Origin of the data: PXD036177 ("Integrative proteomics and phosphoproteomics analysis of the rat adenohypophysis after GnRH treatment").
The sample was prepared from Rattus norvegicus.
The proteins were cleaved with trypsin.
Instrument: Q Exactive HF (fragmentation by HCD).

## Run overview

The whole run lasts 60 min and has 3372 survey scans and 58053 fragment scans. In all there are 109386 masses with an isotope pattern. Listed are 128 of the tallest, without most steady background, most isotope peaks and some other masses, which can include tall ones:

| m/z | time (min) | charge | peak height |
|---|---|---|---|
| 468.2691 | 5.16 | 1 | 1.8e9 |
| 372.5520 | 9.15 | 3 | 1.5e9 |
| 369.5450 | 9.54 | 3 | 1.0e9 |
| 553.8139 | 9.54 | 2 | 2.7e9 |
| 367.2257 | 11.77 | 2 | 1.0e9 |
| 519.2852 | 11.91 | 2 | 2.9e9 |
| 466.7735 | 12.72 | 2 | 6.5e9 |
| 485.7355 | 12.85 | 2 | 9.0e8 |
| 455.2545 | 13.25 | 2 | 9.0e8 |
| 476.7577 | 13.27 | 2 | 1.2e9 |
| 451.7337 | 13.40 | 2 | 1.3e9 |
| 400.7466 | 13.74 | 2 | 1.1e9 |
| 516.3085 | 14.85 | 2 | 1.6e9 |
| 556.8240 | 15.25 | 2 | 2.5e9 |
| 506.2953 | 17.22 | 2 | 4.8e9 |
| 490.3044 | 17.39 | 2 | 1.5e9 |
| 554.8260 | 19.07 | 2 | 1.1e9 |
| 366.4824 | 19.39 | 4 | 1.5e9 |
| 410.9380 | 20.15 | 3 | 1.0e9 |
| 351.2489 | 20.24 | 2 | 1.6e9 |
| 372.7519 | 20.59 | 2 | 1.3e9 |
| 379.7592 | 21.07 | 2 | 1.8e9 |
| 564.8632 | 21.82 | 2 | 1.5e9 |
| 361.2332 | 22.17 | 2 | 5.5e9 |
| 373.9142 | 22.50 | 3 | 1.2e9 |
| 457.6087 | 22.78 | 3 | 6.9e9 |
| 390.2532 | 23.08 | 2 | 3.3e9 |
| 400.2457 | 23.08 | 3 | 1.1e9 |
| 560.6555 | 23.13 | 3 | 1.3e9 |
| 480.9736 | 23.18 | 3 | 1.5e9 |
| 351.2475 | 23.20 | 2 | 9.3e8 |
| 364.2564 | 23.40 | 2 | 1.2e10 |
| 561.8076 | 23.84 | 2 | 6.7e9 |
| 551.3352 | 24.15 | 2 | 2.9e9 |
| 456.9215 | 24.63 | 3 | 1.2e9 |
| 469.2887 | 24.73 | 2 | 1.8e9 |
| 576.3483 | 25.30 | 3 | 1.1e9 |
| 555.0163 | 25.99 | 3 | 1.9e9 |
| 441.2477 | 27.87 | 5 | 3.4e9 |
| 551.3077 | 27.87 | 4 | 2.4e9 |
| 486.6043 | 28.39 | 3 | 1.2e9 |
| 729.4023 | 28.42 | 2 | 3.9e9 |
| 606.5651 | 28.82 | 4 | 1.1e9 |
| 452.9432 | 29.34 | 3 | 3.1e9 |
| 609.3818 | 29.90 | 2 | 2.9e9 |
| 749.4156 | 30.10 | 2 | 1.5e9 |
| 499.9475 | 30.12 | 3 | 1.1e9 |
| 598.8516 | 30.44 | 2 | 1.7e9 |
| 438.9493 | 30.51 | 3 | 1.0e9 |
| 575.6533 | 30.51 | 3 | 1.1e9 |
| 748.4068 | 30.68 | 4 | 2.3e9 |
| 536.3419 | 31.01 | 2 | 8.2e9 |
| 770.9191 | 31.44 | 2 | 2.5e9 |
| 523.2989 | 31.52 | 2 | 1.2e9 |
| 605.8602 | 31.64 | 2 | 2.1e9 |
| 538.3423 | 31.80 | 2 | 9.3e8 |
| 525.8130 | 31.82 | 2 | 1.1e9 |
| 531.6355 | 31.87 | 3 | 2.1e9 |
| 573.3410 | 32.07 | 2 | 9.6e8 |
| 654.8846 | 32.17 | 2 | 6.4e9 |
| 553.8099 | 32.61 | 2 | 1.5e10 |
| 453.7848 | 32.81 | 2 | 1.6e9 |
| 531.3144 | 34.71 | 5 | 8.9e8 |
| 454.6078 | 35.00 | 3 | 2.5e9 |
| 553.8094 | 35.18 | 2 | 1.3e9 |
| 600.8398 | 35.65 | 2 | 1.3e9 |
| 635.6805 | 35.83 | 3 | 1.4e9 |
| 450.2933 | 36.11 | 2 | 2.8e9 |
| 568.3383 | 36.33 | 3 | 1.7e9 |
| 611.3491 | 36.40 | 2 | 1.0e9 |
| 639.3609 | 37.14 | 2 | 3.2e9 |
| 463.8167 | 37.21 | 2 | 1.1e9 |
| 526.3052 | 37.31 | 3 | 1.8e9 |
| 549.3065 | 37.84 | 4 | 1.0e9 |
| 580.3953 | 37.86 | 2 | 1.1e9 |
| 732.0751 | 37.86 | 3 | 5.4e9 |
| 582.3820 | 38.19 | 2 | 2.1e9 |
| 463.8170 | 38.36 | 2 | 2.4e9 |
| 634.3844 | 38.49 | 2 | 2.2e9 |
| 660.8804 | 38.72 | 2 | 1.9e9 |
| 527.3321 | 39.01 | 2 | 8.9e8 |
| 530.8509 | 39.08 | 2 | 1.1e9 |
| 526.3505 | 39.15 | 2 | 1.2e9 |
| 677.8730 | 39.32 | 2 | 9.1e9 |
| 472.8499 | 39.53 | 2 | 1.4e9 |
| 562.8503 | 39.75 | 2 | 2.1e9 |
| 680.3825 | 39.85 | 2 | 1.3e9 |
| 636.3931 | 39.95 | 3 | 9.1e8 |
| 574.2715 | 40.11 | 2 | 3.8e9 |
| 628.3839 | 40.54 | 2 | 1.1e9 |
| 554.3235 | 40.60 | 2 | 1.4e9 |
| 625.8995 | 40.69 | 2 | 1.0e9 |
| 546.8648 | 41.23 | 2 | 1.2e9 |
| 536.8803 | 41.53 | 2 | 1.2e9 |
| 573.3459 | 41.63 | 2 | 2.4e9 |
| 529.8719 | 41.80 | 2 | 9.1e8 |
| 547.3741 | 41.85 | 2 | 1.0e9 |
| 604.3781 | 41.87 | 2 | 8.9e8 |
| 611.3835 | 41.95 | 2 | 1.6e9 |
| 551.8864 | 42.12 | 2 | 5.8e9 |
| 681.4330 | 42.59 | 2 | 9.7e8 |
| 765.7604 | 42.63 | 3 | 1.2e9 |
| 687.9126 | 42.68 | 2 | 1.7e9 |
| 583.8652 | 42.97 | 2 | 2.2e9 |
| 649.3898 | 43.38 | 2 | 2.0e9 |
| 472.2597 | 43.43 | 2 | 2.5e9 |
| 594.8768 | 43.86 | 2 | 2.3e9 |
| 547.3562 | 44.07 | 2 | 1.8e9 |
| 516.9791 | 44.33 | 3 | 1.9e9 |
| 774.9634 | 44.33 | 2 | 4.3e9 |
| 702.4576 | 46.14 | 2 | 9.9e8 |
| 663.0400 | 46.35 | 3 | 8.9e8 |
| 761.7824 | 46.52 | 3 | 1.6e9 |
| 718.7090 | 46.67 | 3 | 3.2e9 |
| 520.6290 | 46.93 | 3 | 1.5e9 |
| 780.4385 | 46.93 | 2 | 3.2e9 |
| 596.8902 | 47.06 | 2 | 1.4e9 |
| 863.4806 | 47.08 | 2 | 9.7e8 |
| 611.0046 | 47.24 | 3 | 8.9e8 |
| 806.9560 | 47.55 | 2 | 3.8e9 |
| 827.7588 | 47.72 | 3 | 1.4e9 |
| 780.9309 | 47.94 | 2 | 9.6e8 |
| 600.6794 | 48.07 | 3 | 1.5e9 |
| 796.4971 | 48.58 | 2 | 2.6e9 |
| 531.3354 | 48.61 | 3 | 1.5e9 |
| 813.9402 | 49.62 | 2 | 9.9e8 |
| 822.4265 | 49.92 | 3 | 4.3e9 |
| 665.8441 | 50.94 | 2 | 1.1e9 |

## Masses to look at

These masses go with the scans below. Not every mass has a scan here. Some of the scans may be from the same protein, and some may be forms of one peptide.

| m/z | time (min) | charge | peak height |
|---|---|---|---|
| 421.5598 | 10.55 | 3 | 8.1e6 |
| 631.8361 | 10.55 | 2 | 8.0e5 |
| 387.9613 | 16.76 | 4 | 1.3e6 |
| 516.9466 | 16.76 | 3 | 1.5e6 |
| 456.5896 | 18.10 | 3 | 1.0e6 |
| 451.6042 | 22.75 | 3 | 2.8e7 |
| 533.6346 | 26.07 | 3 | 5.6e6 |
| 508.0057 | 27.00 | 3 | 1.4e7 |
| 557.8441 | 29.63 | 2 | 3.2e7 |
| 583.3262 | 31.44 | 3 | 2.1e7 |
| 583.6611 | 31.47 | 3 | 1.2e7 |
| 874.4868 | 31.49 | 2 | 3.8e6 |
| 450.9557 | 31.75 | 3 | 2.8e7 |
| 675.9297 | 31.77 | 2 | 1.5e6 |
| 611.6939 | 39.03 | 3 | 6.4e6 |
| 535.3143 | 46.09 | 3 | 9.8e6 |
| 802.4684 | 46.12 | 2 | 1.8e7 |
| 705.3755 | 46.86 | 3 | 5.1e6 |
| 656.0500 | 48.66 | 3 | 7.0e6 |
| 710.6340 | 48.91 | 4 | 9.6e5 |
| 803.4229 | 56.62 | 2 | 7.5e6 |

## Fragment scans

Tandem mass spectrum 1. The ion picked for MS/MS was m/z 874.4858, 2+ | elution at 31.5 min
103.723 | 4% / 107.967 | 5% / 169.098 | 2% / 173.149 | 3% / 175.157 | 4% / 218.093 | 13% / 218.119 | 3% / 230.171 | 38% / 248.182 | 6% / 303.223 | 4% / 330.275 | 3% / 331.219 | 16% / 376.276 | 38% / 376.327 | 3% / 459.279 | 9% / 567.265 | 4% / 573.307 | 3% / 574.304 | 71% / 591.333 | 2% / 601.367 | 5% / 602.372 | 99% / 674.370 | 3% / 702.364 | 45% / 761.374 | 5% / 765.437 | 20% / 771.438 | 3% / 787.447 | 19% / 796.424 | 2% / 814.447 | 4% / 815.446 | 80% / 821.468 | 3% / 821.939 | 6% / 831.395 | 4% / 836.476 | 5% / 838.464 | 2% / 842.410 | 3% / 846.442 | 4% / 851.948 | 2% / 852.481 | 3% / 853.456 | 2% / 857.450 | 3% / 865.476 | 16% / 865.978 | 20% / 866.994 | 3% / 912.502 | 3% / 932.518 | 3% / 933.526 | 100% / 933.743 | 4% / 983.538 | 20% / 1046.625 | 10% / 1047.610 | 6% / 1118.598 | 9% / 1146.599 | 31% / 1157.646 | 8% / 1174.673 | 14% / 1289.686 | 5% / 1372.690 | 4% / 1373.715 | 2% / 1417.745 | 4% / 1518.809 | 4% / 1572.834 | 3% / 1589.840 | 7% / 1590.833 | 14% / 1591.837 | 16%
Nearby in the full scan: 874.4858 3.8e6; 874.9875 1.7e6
Possible sequences: {"[TMT6plex]-TQDQLPAYPEK[TMT6plex]": "99%"}
What each peak is: 376.276 -> y1, 602.372 -> y3, 765.437 -> y4, 836.476 -> y5, 933.526 -> y6, 1174.673 -> y8, 1289.686 -> y9, 1417.745 -> y10, 331.219 -> b1, 459.279 -> b2, 574.304 -> b3, 702.364 -> b4, 815.446 -> b5, 912.502 -> b6, 983.538 -> b7, 1146.599 -> b8, 1372.690 -> b10, 1157.646 -> y8-17, 303.223 -> a1, 674.370 -> a4, 865.476 -> precursor-18^2+, 865.978 -> precursor-17^2+, 169.098 -> internal PA, 230.171 -> whole tag

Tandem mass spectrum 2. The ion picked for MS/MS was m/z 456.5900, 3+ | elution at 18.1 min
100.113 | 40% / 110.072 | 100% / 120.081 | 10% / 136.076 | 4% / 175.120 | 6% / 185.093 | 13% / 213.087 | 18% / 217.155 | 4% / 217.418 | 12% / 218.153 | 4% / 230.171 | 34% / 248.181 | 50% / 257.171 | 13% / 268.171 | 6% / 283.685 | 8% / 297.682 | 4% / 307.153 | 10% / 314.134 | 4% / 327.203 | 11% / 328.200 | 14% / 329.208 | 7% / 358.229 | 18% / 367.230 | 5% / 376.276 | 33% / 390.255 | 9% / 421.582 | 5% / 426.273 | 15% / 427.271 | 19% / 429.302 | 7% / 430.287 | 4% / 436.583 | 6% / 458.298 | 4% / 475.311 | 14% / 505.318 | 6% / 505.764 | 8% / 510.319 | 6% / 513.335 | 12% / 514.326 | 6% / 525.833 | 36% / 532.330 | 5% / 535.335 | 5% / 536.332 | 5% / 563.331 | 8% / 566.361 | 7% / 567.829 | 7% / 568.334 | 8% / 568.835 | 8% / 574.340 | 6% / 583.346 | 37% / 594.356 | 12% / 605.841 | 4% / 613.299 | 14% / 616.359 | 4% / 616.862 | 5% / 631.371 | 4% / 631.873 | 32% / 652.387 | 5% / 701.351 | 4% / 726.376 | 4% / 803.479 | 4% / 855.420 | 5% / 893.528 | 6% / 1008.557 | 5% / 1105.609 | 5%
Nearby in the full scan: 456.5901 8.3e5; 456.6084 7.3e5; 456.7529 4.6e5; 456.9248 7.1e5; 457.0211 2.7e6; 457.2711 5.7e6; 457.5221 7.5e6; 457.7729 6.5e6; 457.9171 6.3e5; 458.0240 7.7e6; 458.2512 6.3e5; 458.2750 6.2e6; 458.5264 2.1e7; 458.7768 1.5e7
Possible sequences: {"[TMT6plex]-HMDLEHK[TMT6plex]": "98%"}
What each peak is: 376.276 -> y1, 513.335 -> y2, 257.171 -> y2^2+, 367.230 -> b1, 613.299 -> b3, 307.153 -> b3^2+, 726.376 -> b4, 855.420 -> b5, 110.072 -> imm(H), 230.171 -> whole tag

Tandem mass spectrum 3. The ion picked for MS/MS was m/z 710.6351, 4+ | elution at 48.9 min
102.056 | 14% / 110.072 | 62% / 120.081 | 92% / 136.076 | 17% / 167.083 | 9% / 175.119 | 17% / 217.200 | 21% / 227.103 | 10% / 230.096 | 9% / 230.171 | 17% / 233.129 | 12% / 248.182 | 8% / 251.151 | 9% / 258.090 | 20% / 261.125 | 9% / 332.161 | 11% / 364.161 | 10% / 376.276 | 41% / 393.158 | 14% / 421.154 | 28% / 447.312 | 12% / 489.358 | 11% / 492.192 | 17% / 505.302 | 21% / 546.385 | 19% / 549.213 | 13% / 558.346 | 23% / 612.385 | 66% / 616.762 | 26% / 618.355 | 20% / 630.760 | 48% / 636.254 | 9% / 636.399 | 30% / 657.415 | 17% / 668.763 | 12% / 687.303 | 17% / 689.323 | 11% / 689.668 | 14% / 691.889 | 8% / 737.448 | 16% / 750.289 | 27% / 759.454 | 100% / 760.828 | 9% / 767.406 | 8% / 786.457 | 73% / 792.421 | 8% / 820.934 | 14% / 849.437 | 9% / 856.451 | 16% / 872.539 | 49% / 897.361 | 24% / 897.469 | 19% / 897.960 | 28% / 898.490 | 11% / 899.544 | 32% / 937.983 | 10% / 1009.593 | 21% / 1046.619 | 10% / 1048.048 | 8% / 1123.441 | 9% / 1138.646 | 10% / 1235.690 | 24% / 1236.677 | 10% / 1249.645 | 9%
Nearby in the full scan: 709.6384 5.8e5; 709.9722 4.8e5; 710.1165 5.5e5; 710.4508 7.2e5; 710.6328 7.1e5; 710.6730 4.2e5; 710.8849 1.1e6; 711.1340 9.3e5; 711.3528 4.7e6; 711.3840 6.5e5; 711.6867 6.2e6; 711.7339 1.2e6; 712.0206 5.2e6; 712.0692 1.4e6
Possible sequences: {"[TMT6plex]-GATVVELFPYAVNPDHYTPYK[TMT6plex]": "99%"}
What each peak is: 376.276 -> y1, 636.399 -> y3, 737.448 -> y4, 1249.645 -> y8, 767.406 -> y11^2+, 897.469 -> y13^2+, 558.346 -> b4, 657.415 -> b5, 786.457 -> b6, 899.544 -> b7, 1046.619 -> b8, 332.161 -> internal PYA, 102.056 -> imm(E), 110.072 -> imm(H), 120.081 -> imm(F), 136.076 -> imm(Y), 230.171 -> whole tag

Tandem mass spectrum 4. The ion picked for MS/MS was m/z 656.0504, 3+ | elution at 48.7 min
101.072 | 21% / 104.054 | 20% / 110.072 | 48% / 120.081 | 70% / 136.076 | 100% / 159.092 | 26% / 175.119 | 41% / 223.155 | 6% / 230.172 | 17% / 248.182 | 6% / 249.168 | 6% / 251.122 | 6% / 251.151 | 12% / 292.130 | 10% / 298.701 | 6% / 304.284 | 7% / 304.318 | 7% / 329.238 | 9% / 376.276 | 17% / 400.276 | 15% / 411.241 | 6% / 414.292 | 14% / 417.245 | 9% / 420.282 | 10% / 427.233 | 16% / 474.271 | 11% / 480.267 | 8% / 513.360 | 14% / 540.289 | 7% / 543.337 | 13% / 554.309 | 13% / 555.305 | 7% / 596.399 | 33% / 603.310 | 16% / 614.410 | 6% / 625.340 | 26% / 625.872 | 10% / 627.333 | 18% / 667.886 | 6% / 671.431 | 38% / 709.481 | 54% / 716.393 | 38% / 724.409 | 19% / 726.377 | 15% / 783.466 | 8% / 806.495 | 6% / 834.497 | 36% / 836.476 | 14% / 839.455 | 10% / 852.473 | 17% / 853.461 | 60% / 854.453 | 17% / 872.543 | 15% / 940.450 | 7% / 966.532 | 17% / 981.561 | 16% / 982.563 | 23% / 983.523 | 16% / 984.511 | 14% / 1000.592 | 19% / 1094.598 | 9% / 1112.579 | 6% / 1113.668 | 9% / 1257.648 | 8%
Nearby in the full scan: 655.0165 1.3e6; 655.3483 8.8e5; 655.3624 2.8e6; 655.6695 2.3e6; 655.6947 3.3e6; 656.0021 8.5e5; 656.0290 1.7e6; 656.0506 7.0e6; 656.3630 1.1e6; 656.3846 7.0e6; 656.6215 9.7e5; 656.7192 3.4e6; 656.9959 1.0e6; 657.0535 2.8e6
Possible sequences: {"[TMT6plex]-VAPVLYQLHLEALDR": "99%"}
What each peak is: 175.119 -> y1, 474.271 -> y4, 603.310 -> y5, 716.393 -> y6, 853.461 -> y7, 427.233 -> y7^2+, 966.532 -> y8, 1094.598 -> y9, 1257.648 -> y10, 329.238 -> b1, 400.276 -> b2, 596.399 -> b4, 709.481 -> b5, 872.543 -> b6, 1000.592 -> b7, 1113.668 -> b8, 625.872 -> b9^2+, 223.155 -> internal LH-28, 251.151 -> internal LH, 292.130 -> internal YQ, 101.072 -> imm(Q), 110.072 -> imm(H), 136.076 -> imm(Y), 230.172 -> whole tag

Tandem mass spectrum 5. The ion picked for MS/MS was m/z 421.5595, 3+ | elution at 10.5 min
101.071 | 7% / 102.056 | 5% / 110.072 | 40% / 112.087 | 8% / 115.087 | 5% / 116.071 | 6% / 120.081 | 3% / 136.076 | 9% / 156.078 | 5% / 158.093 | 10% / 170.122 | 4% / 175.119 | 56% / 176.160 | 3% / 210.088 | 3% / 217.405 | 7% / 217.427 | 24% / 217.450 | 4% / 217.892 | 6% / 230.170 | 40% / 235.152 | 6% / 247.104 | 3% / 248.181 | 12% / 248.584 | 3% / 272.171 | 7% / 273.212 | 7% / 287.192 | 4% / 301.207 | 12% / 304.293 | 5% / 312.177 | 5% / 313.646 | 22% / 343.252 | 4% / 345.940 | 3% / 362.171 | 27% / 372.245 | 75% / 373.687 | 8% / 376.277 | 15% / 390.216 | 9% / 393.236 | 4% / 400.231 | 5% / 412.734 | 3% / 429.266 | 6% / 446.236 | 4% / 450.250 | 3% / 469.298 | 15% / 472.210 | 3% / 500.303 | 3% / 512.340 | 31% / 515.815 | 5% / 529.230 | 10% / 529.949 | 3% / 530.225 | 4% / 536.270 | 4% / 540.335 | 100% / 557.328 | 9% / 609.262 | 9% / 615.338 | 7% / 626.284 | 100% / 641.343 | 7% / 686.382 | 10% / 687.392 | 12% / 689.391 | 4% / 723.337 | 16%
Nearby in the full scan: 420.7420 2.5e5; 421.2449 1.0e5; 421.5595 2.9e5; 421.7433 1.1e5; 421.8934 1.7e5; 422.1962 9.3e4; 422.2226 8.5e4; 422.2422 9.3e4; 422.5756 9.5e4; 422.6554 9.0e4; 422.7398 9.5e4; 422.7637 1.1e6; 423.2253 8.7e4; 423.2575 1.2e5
Possible sequences: {"[TMT6plex]-AAPAPPGC[Carbamidomethyl]HR": "99%"}
What each peak is: 175.119 -> y1, 312.177 -> y2, 472.210 -> y3, 529.230 -> y4, 626.284 -> y5, 313.646 -> y5^2+, 723.337 -> y6, 362.171 -> y6^2+, 301.207 -> b1, 372.245 -> b2, 469.298 -> b3, 540.335 -> b4, 158.093 -> y1-17, 609.262 -> y5-17, 273.212 -> a1, 512.340 -> a4, 110.072 -> imm(H), 112.087 -> imm(R-17), 230.170 -> whole tag

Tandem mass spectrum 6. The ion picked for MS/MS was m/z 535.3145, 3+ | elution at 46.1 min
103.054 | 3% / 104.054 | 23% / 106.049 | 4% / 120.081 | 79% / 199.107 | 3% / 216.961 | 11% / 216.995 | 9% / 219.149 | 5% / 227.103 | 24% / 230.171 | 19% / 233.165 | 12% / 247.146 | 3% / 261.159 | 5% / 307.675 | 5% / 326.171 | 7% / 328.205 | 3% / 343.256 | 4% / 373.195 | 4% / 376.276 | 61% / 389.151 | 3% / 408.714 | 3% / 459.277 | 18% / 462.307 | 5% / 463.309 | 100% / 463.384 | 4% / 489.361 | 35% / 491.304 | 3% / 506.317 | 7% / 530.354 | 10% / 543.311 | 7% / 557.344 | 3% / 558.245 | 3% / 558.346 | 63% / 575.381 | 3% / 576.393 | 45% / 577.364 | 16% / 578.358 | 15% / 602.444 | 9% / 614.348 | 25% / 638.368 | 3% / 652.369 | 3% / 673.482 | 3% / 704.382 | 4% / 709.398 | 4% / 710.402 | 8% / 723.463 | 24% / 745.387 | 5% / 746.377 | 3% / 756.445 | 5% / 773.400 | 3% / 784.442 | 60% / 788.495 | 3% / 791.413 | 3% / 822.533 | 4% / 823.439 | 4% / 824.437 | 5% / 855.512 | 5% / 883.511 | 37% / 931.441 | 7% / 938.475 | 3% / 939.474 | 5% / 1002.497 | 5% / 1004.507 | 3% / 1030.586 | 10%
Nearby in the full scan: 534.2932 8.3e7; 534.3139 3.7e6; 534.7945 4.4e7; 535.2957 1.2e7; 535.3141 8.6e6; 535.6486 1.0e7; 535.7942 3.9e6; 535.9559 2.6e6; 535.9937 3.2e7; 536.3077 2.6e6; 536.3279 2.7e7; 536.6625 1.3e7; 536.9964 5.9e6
Possible sequences: {"[TMT6plex]-NAQAMADALLK[TMT6plex]": "99%"}
What each peak is: 376.276 -> y1, 489.361 -> y2, 602.444 -> y3, 673.482 -> y4, 543.311 -> b3, 614.348 -> b4, 745.387 -> b5, 1002.497 -> b8, 389.151 -> internal AMAD, 104.054 -> imm(M), 230.171 -> whole tag

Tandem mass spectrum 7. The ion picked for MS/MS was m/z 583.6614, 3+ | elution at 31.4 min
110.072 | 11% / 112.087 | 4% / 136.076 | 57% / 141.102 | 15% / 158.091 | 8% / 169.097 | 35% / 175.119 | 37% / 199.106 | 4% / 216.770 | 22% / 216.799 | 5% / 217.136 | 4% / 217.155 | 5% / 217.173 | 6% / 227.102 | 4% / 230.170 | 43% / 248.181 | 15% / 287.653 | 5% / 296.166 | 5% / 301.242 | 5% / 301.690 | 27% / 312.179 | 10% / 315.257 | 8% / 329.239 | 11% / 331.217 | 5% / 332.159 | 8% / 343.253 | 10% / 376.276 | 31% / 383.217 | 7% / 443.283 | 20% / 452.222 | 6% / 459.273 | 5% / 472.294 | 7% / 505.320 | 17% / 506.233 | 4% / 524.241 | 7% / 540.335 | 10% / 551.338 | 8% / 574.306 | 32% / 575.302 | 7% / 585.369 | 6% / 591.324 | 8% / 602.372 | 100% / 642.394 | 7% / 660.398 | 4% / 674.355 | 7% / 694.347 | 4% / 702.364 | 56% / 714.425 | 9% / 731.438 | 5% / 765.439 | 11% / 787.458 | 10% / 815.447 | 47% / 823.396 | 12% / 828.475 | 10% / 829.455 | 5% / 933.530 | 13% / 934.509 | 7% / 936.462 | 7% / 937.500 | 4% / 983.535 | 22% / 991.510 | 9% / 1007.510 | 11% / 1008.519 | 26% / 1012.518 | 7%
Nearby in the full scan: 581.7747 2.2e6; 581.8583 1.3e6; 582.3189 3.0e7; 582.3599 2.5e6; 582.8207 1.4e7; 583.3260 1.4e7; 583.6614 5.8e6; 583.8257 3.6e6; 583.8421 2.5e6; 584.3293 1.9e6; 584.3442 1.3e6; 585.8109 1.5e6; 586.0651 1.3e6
Possible sequences: {"[TMT6plex]-TQDQLPAYPEK[TMT6plex] with an M+1 precursor": "99%"}
What each peak is: 376.276 -> y1, 505.320 -> y2, 602.372 -> y3, 301.690 -> y3^2+, 765.439 -> y4, 383.217 -> y4^2+, 933.530 -> y6, 331.217 -> b1, 459.273 -> b2, 574.306 -> b3, 702.364 -> b4, 815.447 -> b5, 983.535 -> b7, 141.102 -> internal PA-28, 169.097 -> internal PA, 199.106 -> internal PE-28, 227.102 -> internal PE, 332.159 -> internal PAY, 136.076 -> imm(Y), 230.170 -> whole tag

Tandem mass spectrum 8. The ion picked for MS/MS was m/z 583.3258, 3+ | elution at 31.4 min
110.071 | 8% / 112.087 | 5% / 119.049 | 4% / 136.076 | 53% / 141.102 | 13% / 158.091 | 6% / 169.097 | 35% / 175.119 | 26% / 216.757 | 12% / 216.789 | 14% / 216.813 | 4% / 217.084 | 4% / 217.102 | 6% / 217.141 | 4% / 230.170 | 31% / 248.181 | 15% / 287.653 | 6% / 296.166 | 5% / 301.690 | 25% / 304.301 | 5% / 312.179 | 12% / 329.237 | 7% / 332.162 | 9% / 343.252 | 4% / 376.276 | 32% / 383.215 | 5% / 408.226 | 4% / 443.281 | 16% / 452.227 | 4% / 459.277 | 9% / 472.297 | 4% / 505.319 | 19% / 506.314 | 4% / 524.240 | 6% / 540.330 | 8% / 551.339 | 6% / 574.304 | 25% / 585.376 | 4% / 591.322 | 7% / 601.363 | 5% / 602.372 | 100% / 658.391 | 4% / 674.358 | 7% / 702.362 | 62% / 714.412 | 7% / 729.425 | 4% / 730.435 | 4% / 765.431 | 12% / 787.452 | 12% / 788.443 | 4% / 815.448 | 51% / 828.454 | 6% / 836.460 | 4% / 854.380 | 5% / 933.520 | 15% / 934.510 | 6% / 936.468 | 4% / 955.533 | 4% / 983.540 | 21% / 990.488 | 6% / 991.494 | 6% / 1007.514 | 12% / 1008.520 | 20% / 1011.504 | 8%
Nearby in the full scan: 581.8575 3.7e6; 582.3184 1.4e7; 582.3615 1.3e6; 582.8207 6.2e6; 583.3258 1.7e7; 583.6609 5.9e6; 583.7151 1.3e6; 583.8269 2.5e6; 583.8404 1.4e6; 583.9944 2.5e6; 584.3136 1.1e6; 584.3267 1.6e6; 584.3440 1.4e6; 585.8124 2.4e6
The same neutral mass as scan 1, in a different charge state and at about the same time. Recurring here: scan 1's b3, b4, b5, b7, y1, y3, y4 and y6.
Possible sequences: {"[TMT6plex]-TQDQLPAYPEK[TMT6plex]": "99%"}
What each peak is: 376.276 -> y1, 505.319 -> y2, 602.372 -> y3, 301.690 -> y3^2+, 765.431 -> y4, 933.520 -> y6, 459.277 -> b2, 574.304 -> b3, 702.362 -> b4, 815.448 -> b5, 983.540 -> b7, 787.452 -> a5, 141.102 -> internal PA-28, 169.097 -> internal PA, 332.162 -> internal PAY, 136.076 -> imm(Y), 230.170 -> whole tag

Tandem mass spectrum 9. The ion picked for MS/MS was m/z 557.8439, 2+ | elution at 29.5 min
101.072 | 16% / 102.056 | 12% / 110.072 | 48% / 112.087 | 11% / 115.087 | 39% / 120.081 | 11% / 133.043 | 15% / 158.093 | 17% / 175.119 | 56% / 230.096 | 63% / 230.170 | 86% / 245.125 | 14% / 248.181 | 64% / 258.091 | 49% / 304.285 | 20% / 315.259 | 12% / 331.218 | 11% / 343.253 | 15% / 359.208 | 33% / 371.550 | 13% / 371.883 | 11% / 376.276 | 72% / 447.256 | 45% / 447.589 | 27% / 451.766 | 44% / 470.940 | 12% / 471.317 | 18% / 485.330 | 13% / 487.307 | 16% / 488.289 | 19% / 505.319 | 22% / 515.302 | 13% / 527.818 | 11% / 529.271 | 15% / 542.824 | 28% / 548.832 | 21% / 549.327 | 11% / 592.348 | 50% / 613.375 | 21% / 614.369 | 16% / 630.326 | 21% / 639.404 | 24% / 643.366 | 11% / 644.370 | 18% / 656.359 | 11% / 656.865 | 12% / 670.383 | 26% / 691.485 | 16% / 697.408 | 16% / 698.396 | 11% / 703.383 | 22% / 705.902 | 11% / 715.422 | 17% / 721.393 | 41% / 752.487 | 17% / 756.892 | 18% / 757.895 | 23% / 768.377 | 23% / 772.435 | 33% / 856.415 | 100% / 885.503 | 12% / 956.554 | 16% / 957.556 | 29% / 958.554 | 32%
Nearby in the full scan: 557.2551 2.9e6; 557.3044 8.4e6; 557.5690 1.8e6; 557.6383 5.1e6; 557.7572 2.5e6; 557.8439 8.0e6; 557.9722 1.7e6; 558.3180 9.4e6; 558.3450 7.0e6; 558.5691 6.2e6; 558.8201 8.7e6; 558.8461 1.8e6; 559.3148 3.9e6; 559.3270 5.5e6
Possible sequences: {"[TMT6plex]-LGAPALTSR": "85%", "another sequence or form": "15%"}
What each peak is: 175.119 -> y1, 644.370 -> y6, 715.422 -> y7, 772.435 -> y8, 343.253 -> b1, 471.317 -> b3, 639.404 -> b5, 752.487 -> b6, 158.093 -> y1-17, 245.125 -> y2-17, 697.408 -> y7-18, 698.396 -> y7-17, 315.259 -> a1, 548.832 -> precursor-18^2+, 549.327 -> precursor-17^2+, 112.087 -> imm(R-17), 230.170 -> whole tag

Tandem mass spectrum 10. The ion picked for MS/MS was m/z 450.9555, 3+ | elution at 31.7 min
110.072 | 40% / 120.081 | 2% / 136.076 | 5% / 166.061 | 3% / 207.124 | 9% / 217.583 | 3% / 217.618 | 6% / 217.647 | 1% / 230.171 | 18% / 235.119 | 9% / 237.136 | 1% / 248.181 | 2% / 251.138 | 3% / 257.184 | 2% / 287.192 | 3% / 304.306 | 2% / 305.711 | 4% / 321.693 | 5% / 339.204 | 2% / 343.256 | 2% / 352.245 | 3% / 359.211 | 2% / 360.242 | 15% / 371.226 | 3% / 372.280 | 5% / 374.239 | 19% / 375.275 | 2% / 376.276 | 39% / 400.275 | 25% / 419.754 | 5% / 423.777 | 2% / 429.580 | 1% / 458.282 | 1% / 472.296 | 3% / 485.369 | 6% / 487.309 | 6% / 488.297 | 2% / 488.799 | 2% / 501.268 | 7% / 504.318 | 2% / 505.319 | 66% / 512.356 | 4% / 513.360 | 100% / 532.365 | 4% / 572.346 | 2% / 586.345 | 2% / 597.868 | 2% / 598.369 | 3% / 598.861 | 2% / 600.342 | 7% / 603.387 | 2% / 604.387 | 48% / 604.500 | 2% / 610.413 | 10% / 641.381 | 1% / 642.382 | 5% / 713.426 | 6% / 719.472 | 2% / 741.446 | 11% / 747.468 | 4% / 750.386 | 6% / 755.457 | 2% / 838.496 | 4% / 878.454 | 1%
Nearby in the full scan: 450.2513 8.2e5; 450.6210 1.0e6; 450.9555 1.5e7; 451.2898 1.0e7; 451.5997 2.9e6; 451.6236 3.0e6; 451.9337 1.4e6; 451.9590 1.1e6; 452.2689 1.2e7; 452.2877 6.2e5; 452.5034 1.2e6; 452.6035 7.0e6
Possible sequences: {"[TMT6plex]-GLLPHVEK[TMT6plex]": "99%"}
What each peak is: 376.276 -> y1, 505.319 -> y2, 604.387 -> y3, 741.446 -> y4, 371.226 -> y4^2+, 838.496 -> y5, 419.754 -> y5^2+, 287.192 -> b1, 400.275 -> b2, 513.360 -> b3, 610.413 -> b4, 747.468 -> b5, 374.239 -> b5^2+, 423.777 -> b6^2+, 488.297 -> b7^2+, 487.309 -> y2-18, 372.280 -> a2, 485.369 -> a3, 719.472 -> a5, 207.124 -> internal PH-28, 235.119 -> internal PH, 237.136 -> internal HV, 110.072 -> imm(H), 230.171 -> whole tag, 488.799 -> b7^2+ 13C

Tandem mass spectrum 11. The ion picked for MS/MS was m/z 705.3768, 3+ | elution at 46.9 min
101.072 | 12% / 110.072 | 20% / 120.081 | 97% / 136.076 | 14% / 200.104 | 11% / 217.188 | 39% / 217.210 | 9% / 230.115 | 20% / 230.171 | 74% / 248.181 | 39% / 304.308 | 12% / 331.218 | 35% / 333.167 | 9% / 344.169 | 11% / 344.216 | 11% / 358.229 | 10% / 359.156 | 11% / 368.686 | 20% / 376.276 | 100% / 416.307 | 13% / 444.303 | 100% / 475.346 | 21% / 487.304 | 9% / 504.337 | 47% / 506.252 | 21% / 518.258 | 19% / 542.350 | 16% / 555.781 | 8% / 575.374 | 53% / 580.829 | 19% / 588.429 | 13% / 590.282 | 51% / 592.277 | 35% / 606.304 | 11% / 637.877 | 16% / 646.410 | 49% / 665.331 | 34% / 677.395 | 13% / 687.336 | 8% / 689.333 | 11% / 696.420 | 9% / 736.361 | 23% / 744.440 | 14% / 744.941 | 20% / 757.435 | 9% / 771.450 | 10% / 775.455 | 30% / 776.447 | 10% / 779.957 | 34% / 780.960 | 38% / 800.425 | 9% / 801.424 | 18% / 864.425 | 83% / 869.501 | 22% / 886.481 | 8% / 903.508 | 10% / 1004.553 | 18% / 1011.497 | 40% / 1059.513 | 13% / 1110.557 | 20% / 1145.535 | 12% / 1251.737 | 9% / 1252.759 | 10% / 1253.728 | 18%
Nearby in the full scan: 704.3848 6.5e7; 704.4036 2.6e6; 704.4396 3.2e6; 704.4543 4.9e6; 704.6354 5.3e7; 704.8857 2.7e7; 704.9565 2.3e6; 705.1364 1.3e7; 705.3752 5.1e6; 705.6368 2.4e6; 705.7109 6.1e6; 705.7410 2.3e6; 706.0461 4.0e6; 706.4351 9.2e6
Possible sequences: {"[TMT6plex]-GC[Carbamidomethyl]AFAQFVTQEAAQK[TMT6plex]": "99%"}
What each peak is: 376.276 -> y1, 504.337 -> y2, 575.374 -> y3, 646.410 -> y4, 775.455 -> y5, 903.508 -> y6, 1004.553 -> y7, 518.258 -> b3, 665.331 -> b4, 736.361 -> b5, 864.425 -> b6, 1011.497 -> b7, 1110.557 -> b8, 487.304 -> y2-17, 757.435 -> y5-18, 886.481 -> y6-17, 200.104 -> internal AQ, 230.115 -> internal TQ, 359.156 -> internal TQE, 101.072 -> imm(Q), 120.081 -> imm(F), 230.171 -> whole tag

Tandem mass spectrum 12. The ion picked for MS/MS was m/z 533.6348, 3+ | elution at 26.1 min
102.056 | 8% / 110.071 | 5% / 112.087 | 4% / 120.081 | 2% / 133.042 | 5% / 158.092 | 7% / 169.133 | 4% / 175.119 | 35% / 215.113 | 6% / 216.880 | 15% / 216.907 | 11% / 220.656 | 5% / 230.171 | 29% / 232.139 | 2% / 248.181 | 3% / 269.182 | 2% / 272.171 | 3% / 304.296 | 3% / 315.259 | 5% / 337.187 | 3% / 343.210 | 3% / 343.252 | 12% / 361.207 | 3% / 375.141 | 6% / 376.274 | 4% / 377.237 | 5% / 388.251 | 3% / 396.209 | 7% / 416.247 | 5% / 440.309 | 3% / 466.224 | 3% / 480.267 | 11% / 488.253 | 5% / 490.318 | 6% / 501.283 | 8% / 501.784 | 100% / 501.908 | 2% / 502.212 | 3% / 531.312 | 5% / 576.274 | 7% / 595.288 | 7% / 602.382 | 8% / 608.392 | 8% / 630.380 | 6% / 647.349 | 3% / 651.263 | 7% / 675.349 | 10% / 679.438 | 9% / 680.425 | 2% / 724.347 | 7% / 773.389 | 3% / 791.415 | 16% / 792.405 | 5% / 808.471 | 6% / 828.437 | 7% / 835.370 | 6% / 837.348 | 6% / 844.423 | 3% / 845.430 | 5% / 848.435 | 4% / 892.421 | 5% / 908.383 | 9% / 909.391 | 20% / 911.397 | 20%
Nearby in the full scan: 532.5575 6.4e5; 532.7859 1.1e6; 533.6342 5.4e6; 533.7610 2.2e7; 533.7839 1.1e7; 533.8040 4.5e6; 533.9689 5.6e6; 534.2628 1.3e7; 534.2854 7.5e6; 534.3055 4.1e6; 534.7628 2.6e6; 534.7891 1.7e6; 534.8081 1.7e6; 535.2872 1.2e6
Possible sequences: {"[TMT6plex]-LPPAAEPVDHAPR": "99%"}
What each peak is: 175.119 -> y1, 272.171 -> y2, 343.210 -> y3, 480.267 -> y4, 595.288 -> y5, 791.415 -> y7, 396.209 -> y7^2+, 343.252 -> b1, 440.309 -> b2, 608.392 -> b4, 679.438 -> b5, 808.471 -> b6, 158.092 -> y1-17, 315.259 -> a1, 337.187 -> internal PPAA, 102.056 -> imm(E), 110.071 -> imm(H), 112.087 -> imm(R-17), 230.171 -> whole tag

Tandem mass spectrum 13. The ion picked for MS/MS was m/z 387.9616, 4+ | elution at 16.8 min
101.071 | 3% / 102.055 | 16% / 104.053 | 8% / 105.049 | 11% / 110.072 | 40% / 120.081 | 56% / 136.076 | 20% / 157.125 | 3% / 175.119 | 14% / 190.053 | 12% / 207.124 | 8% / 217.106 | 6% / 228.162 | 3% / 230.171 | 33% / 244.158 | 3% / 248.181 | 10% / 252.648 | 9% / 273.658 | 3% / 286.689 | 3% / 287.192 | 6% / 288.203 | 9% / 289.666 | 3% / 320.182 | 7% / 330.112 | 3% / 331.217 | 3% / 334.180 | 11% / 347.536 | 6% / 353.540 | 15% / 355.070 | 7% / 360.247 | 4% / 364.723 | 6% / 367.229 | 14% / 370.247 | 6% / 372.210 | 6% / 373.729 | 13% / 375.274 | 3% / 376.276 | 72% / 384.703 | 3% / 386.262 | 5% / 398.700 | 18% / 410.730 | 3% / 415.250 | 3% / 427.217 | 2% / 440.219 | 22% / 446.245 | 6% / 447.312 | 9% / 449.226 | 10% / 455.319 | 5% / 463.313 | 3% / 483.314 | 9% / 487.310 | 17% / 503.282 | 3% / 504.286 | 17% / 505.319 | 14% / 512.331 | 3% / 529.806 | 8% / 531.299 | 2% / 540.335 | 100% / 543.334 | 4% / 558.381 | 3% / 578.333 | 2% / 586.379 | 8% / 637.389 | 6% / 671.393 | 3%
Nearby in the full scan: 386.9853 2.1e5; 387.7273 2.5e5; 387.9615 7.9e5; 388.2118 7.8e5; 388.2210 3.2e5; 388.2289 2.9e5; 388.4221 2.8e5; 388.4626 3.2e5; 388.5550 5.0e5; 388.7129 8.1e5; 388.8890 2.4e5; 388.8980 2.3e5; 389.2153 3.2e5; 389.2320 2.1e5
Possible sequences: {"[TMT6plex]-HHYETFEK[TMT6plex]": "99%"}
What each peak is: 376.276 -> y1, 505.319 -> y2, 367.229 -> b1, 504.286 -> b2, 252.648 -> b2^2+, 334.180 -> b3^2+, 398.700 -> b4^2+, 449.226 -> b5^2+, 487.310 -> y2-18, 244.158 -> y2-18^2+, 440.219 -> b5-18^2+, 102.055 -> imm(E), 110.072 -> imm(H), 120.081 -> imm(F), 136.076 -> imm(Y), 230.171 -> whole tag

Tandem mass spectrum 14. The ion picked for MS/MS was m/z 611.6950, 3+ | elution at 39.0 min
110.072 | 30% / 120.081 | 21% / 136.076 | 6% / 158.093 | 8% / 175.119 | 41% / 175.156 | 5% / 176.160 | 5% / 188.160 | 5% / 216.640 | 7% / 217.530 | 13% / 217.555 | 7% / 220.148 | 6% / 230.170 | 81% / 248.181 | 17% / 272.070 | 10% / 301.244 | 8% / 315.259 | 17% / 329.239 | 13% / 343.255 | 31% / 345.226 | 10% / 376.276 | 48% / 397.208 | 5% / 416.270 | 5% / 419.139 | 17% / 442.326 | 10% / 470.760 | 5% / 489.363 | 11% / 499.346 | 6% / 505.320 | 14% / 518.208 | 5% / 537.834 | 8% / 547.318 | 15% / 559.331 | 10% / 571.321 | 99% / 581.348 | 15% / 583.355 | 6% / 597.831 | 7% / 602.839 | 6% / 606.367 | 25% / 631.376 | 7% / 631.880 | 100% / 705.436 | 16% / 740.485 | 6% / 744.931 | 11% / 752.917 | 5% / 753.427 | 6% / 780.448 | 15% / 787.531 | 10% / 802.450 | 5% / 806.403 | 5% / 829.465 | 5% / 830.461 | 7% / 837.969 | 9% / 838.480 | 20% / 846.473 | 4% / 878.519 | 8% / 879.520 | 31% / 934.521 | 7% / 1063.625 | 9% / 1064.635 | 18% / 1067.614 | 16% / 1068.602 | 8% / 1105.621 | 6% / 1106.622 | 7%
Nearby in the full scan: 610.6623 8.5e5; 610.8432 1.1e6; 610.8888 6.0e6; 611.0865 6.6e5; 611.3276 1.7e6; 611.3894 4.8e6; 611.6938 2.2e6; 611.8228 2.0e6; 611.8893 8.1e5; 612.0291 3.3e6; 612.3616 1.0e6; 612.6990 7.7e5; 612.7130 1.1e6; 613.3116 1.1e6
Possible sequences: {"[TMT6plex]-VSLNFK[TMT6plex]DPEAVR": "99%"}
What each peak is: 175.119 -> y1, 345.226 -> y3, 571.321 -> y5, 752.917 -> y11^2+, 329.239 -> b1, 416.270 -> b2, 631.880 -> b7^2+, 744.931 -> b9^2+, 780.448 -> b10^2+, 158.093 -> y1-17, 301.244 -> a1, 397.208 -> internal PEAV, 120.081 -> imm(F), 230.170 -> whole tag

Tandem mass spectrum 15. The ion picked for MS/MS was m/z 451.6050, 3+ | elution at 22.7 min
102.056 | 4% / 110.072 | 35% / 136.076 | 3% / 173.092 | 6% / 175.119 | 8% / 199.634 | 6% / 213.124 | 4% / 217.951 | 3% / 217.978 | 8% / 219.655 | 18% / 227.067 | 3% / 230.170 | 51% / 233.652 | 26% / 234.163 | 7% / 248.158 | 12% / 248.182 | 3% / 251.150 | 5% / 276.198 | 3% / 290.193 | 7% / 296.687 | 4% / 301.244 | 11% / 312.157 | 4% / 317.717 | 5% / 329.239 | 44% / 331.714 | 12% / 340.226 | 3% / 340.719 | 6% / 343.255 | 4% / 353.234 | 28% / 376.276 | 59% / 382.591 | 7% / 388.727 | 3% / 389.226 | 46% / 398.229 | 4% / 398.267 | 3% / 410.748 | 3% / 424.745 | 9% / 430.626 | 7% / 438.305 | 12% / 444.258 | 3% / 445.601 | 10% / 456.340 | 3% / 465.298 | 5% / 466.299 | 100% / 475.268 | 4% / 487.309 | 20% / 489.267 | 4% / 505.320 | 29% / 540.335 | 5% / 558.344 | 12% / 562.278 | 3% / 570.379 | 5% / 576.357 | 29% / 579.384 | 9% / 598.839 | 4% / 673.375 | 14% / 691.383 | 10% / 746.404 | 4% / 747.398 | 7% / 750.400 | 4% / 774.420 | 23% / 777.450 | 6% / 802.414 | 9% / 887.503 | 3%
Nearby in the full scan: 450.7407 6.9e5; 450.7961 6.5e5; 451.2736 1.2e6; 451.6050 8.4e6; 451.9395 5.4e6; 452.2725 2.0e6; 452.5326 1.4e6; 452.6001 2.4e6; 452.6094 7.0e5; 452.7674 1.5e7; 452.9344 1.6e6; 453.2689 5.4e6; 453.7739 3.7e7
Possible sequences: {"[TMT6plex]-VYVWAEK[TMT6plex]": "90%"}
What each peak is: 376.276 -> y1, 505.320 -> y2, 576.357 -> y3, 329.239 -> b1, 777.450 -> b4, 487.309 -> y2-18, 558.344 -> y3-18, 301.244 -> a1, 445.601 -> precursor-18^3+, 102.056 -> imm(E), 136.076 -> imm(Y), 230.170 -> whole tag

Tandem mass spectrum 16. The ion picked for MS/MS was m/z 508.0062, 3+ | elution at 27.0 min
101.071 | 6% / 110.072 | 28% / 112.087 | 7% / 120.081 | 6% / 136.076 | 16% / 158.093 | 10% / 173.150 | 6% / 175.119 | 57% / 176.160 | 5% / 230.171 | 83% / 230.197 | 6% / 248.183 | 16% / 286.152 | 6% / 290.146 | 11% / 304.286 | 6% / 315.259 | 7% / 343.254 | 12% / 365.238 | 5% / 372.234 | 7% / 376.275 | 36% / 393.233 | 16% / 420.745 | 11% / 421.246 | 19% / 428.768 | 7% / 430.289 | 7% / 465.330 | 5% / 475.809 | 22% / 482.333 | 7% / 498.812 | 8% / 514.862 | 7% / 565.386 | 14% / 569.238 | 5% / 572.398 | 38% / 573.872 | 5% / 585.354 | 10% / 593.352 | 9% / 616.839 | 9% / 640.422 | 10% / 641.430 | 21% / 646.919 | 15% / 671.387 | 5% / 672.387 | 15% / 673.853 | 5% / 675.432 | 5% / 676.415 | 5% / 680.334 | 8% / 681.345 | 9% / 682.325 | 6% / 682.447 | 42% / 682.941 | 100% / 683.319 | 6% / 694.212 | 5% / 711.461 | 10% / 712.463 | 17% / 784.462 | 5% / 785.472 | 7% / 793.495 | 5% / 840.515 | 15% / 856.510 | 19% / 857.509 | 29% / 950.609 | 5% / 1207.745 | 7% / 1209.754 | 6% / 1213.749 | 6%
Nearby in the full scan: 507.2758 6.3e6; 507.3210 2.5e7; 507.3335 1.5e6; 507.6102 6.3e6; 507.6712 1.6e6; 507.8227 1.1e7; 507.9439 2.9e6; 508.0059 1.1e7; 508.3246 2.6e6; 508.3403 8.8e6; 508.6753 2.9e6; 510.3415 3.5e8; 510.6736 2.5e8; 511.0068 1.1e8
Possible sequences: {"[TMT6plex]-YTVK[TMT6plex]PVK[TMT6plex]": "99%"}
What each peak is: 376.275 -> y1, 572.398 -> y3, 465.330 -> y4^2+, 514.862 -> y5^2+, 565.386 -> y6^2+, 393.233 -> b1, 593.352 -> b3, 950.609 -> b4, 475.809 -> b4^2+, 573.872 -> b6^2+, 365.238 -> a1, 136.076 -> imm(Y), 230.171 -> whole tag

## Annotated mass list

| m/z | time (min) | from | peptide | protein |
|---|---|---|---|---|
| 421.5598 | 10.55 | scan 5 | [TMT6plex]-AAPAPPGC[Carbamidomethyl]HR | Myo1e |
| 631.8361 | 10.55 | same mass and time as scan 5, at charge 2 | [TMT6plex]-AAPAPPGC[Carbamidomethyl]HR | Myo1e |
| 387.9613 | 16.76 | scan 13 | [TMT6plex]-HHYETFEK[TMT6plex] | Fam20c |
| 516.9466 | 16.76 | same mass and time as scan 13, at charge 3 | [TMT6plex]-HHYETFEK[TMT6plex] | Fam20c |
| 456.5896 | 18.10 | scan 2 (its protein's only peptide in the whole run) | [TMT6plex]-HMDLEHK[TMT6plex] | Chd8 (rests on one peptide) |
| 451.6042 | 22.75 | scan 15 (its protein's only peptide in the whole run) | [TMT6plex]-VYVWAEK[TMT6plex] | Tnn (rests on one peptide) |
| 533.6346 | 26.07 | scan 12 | [TMT6plex]-LPPAAEPVDHAPR | Fam20c |
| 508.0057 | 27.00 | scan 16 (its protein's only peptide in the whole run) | [TMT6plex]-YTVK[TMT6plex]PVK[TMT6plex] | Mrpl2 (rests on one peptide) |
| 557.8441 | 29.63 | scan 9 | [TMT6plex]-LGAPALTSR | Shmt2 |
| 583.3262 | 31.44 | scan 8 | [TMT6plex]-TQDQLPAYPEK[TMT6plex] | Trappc8 |
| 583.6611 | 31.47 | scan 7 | [TMT6plex]-TQDQLPAYPEK[TMT6plex] with an M+1 precursor | Trappc8 |
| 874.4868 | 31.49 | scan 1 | [TMT6plex]-TQDQLPAYPEK[TMT6plex] | Trappc8 |
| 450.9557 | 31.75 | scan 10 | [TMT6plex]-GLLPHVEK[TMT6plex] | Trappc8 |
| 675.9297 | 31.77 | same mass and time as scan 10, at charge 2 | [TMT6plex]-GLLPHVEK[TMT6plex] | Trappc8 |
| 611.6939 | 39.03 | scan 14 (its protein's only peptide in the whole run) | [TMT6plex]-VSLNFK[TMT6plex]DPEAVR | Mettl16 (rests on one peptide) |
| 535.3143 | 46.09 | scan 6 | [TMT6plex]-NAQAMADALLK[TMT6plex] | Shmt2 |
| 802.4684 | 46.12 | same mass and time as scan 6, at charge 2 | [TMT6plex]-NAQAMADALLK[TMT6plex] | Shmt2 |
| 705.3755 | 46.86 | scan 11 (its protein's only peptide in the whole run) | [TMT6plex]-GC[Carbamidomethyl]AFAQFVTQEAAQK[TMT6plex] | Rbm28 (rests on one peptide) |
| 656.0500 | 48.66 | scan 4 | [TMT6plex]-VAPVLYQLHLEALDR | Fam20c |
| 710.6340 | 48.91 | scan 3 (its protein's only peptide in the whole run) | [TMT6plex]-GATVVELFPYAVNPDHYTPYK[TMT6plex] | Pomgnt2 (rests on one peptide) |
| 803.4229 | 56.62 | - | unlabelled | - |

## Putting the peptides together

- Scans 1, 7, 8 and 10: 2 peptides of Trafficking protein particle complex subunit 8 (Trappc8, F1M9W9). These scans cover residues 359-366 and 1215-1225 of its 1440 residues.
- Scans 4, 12 and 13: 3 peptides of FAM20C (Fam20c, B1WBN7). These scans cover residues 105-117, 455-462 and 529-543 of its 579 residues.
- Scans 6 and 9: 2 peptides of Serine hydroxymethyltransferase (Shmt2, A6HQW0). These scans cover residues 357-367 and 426-434 of its 521 residues.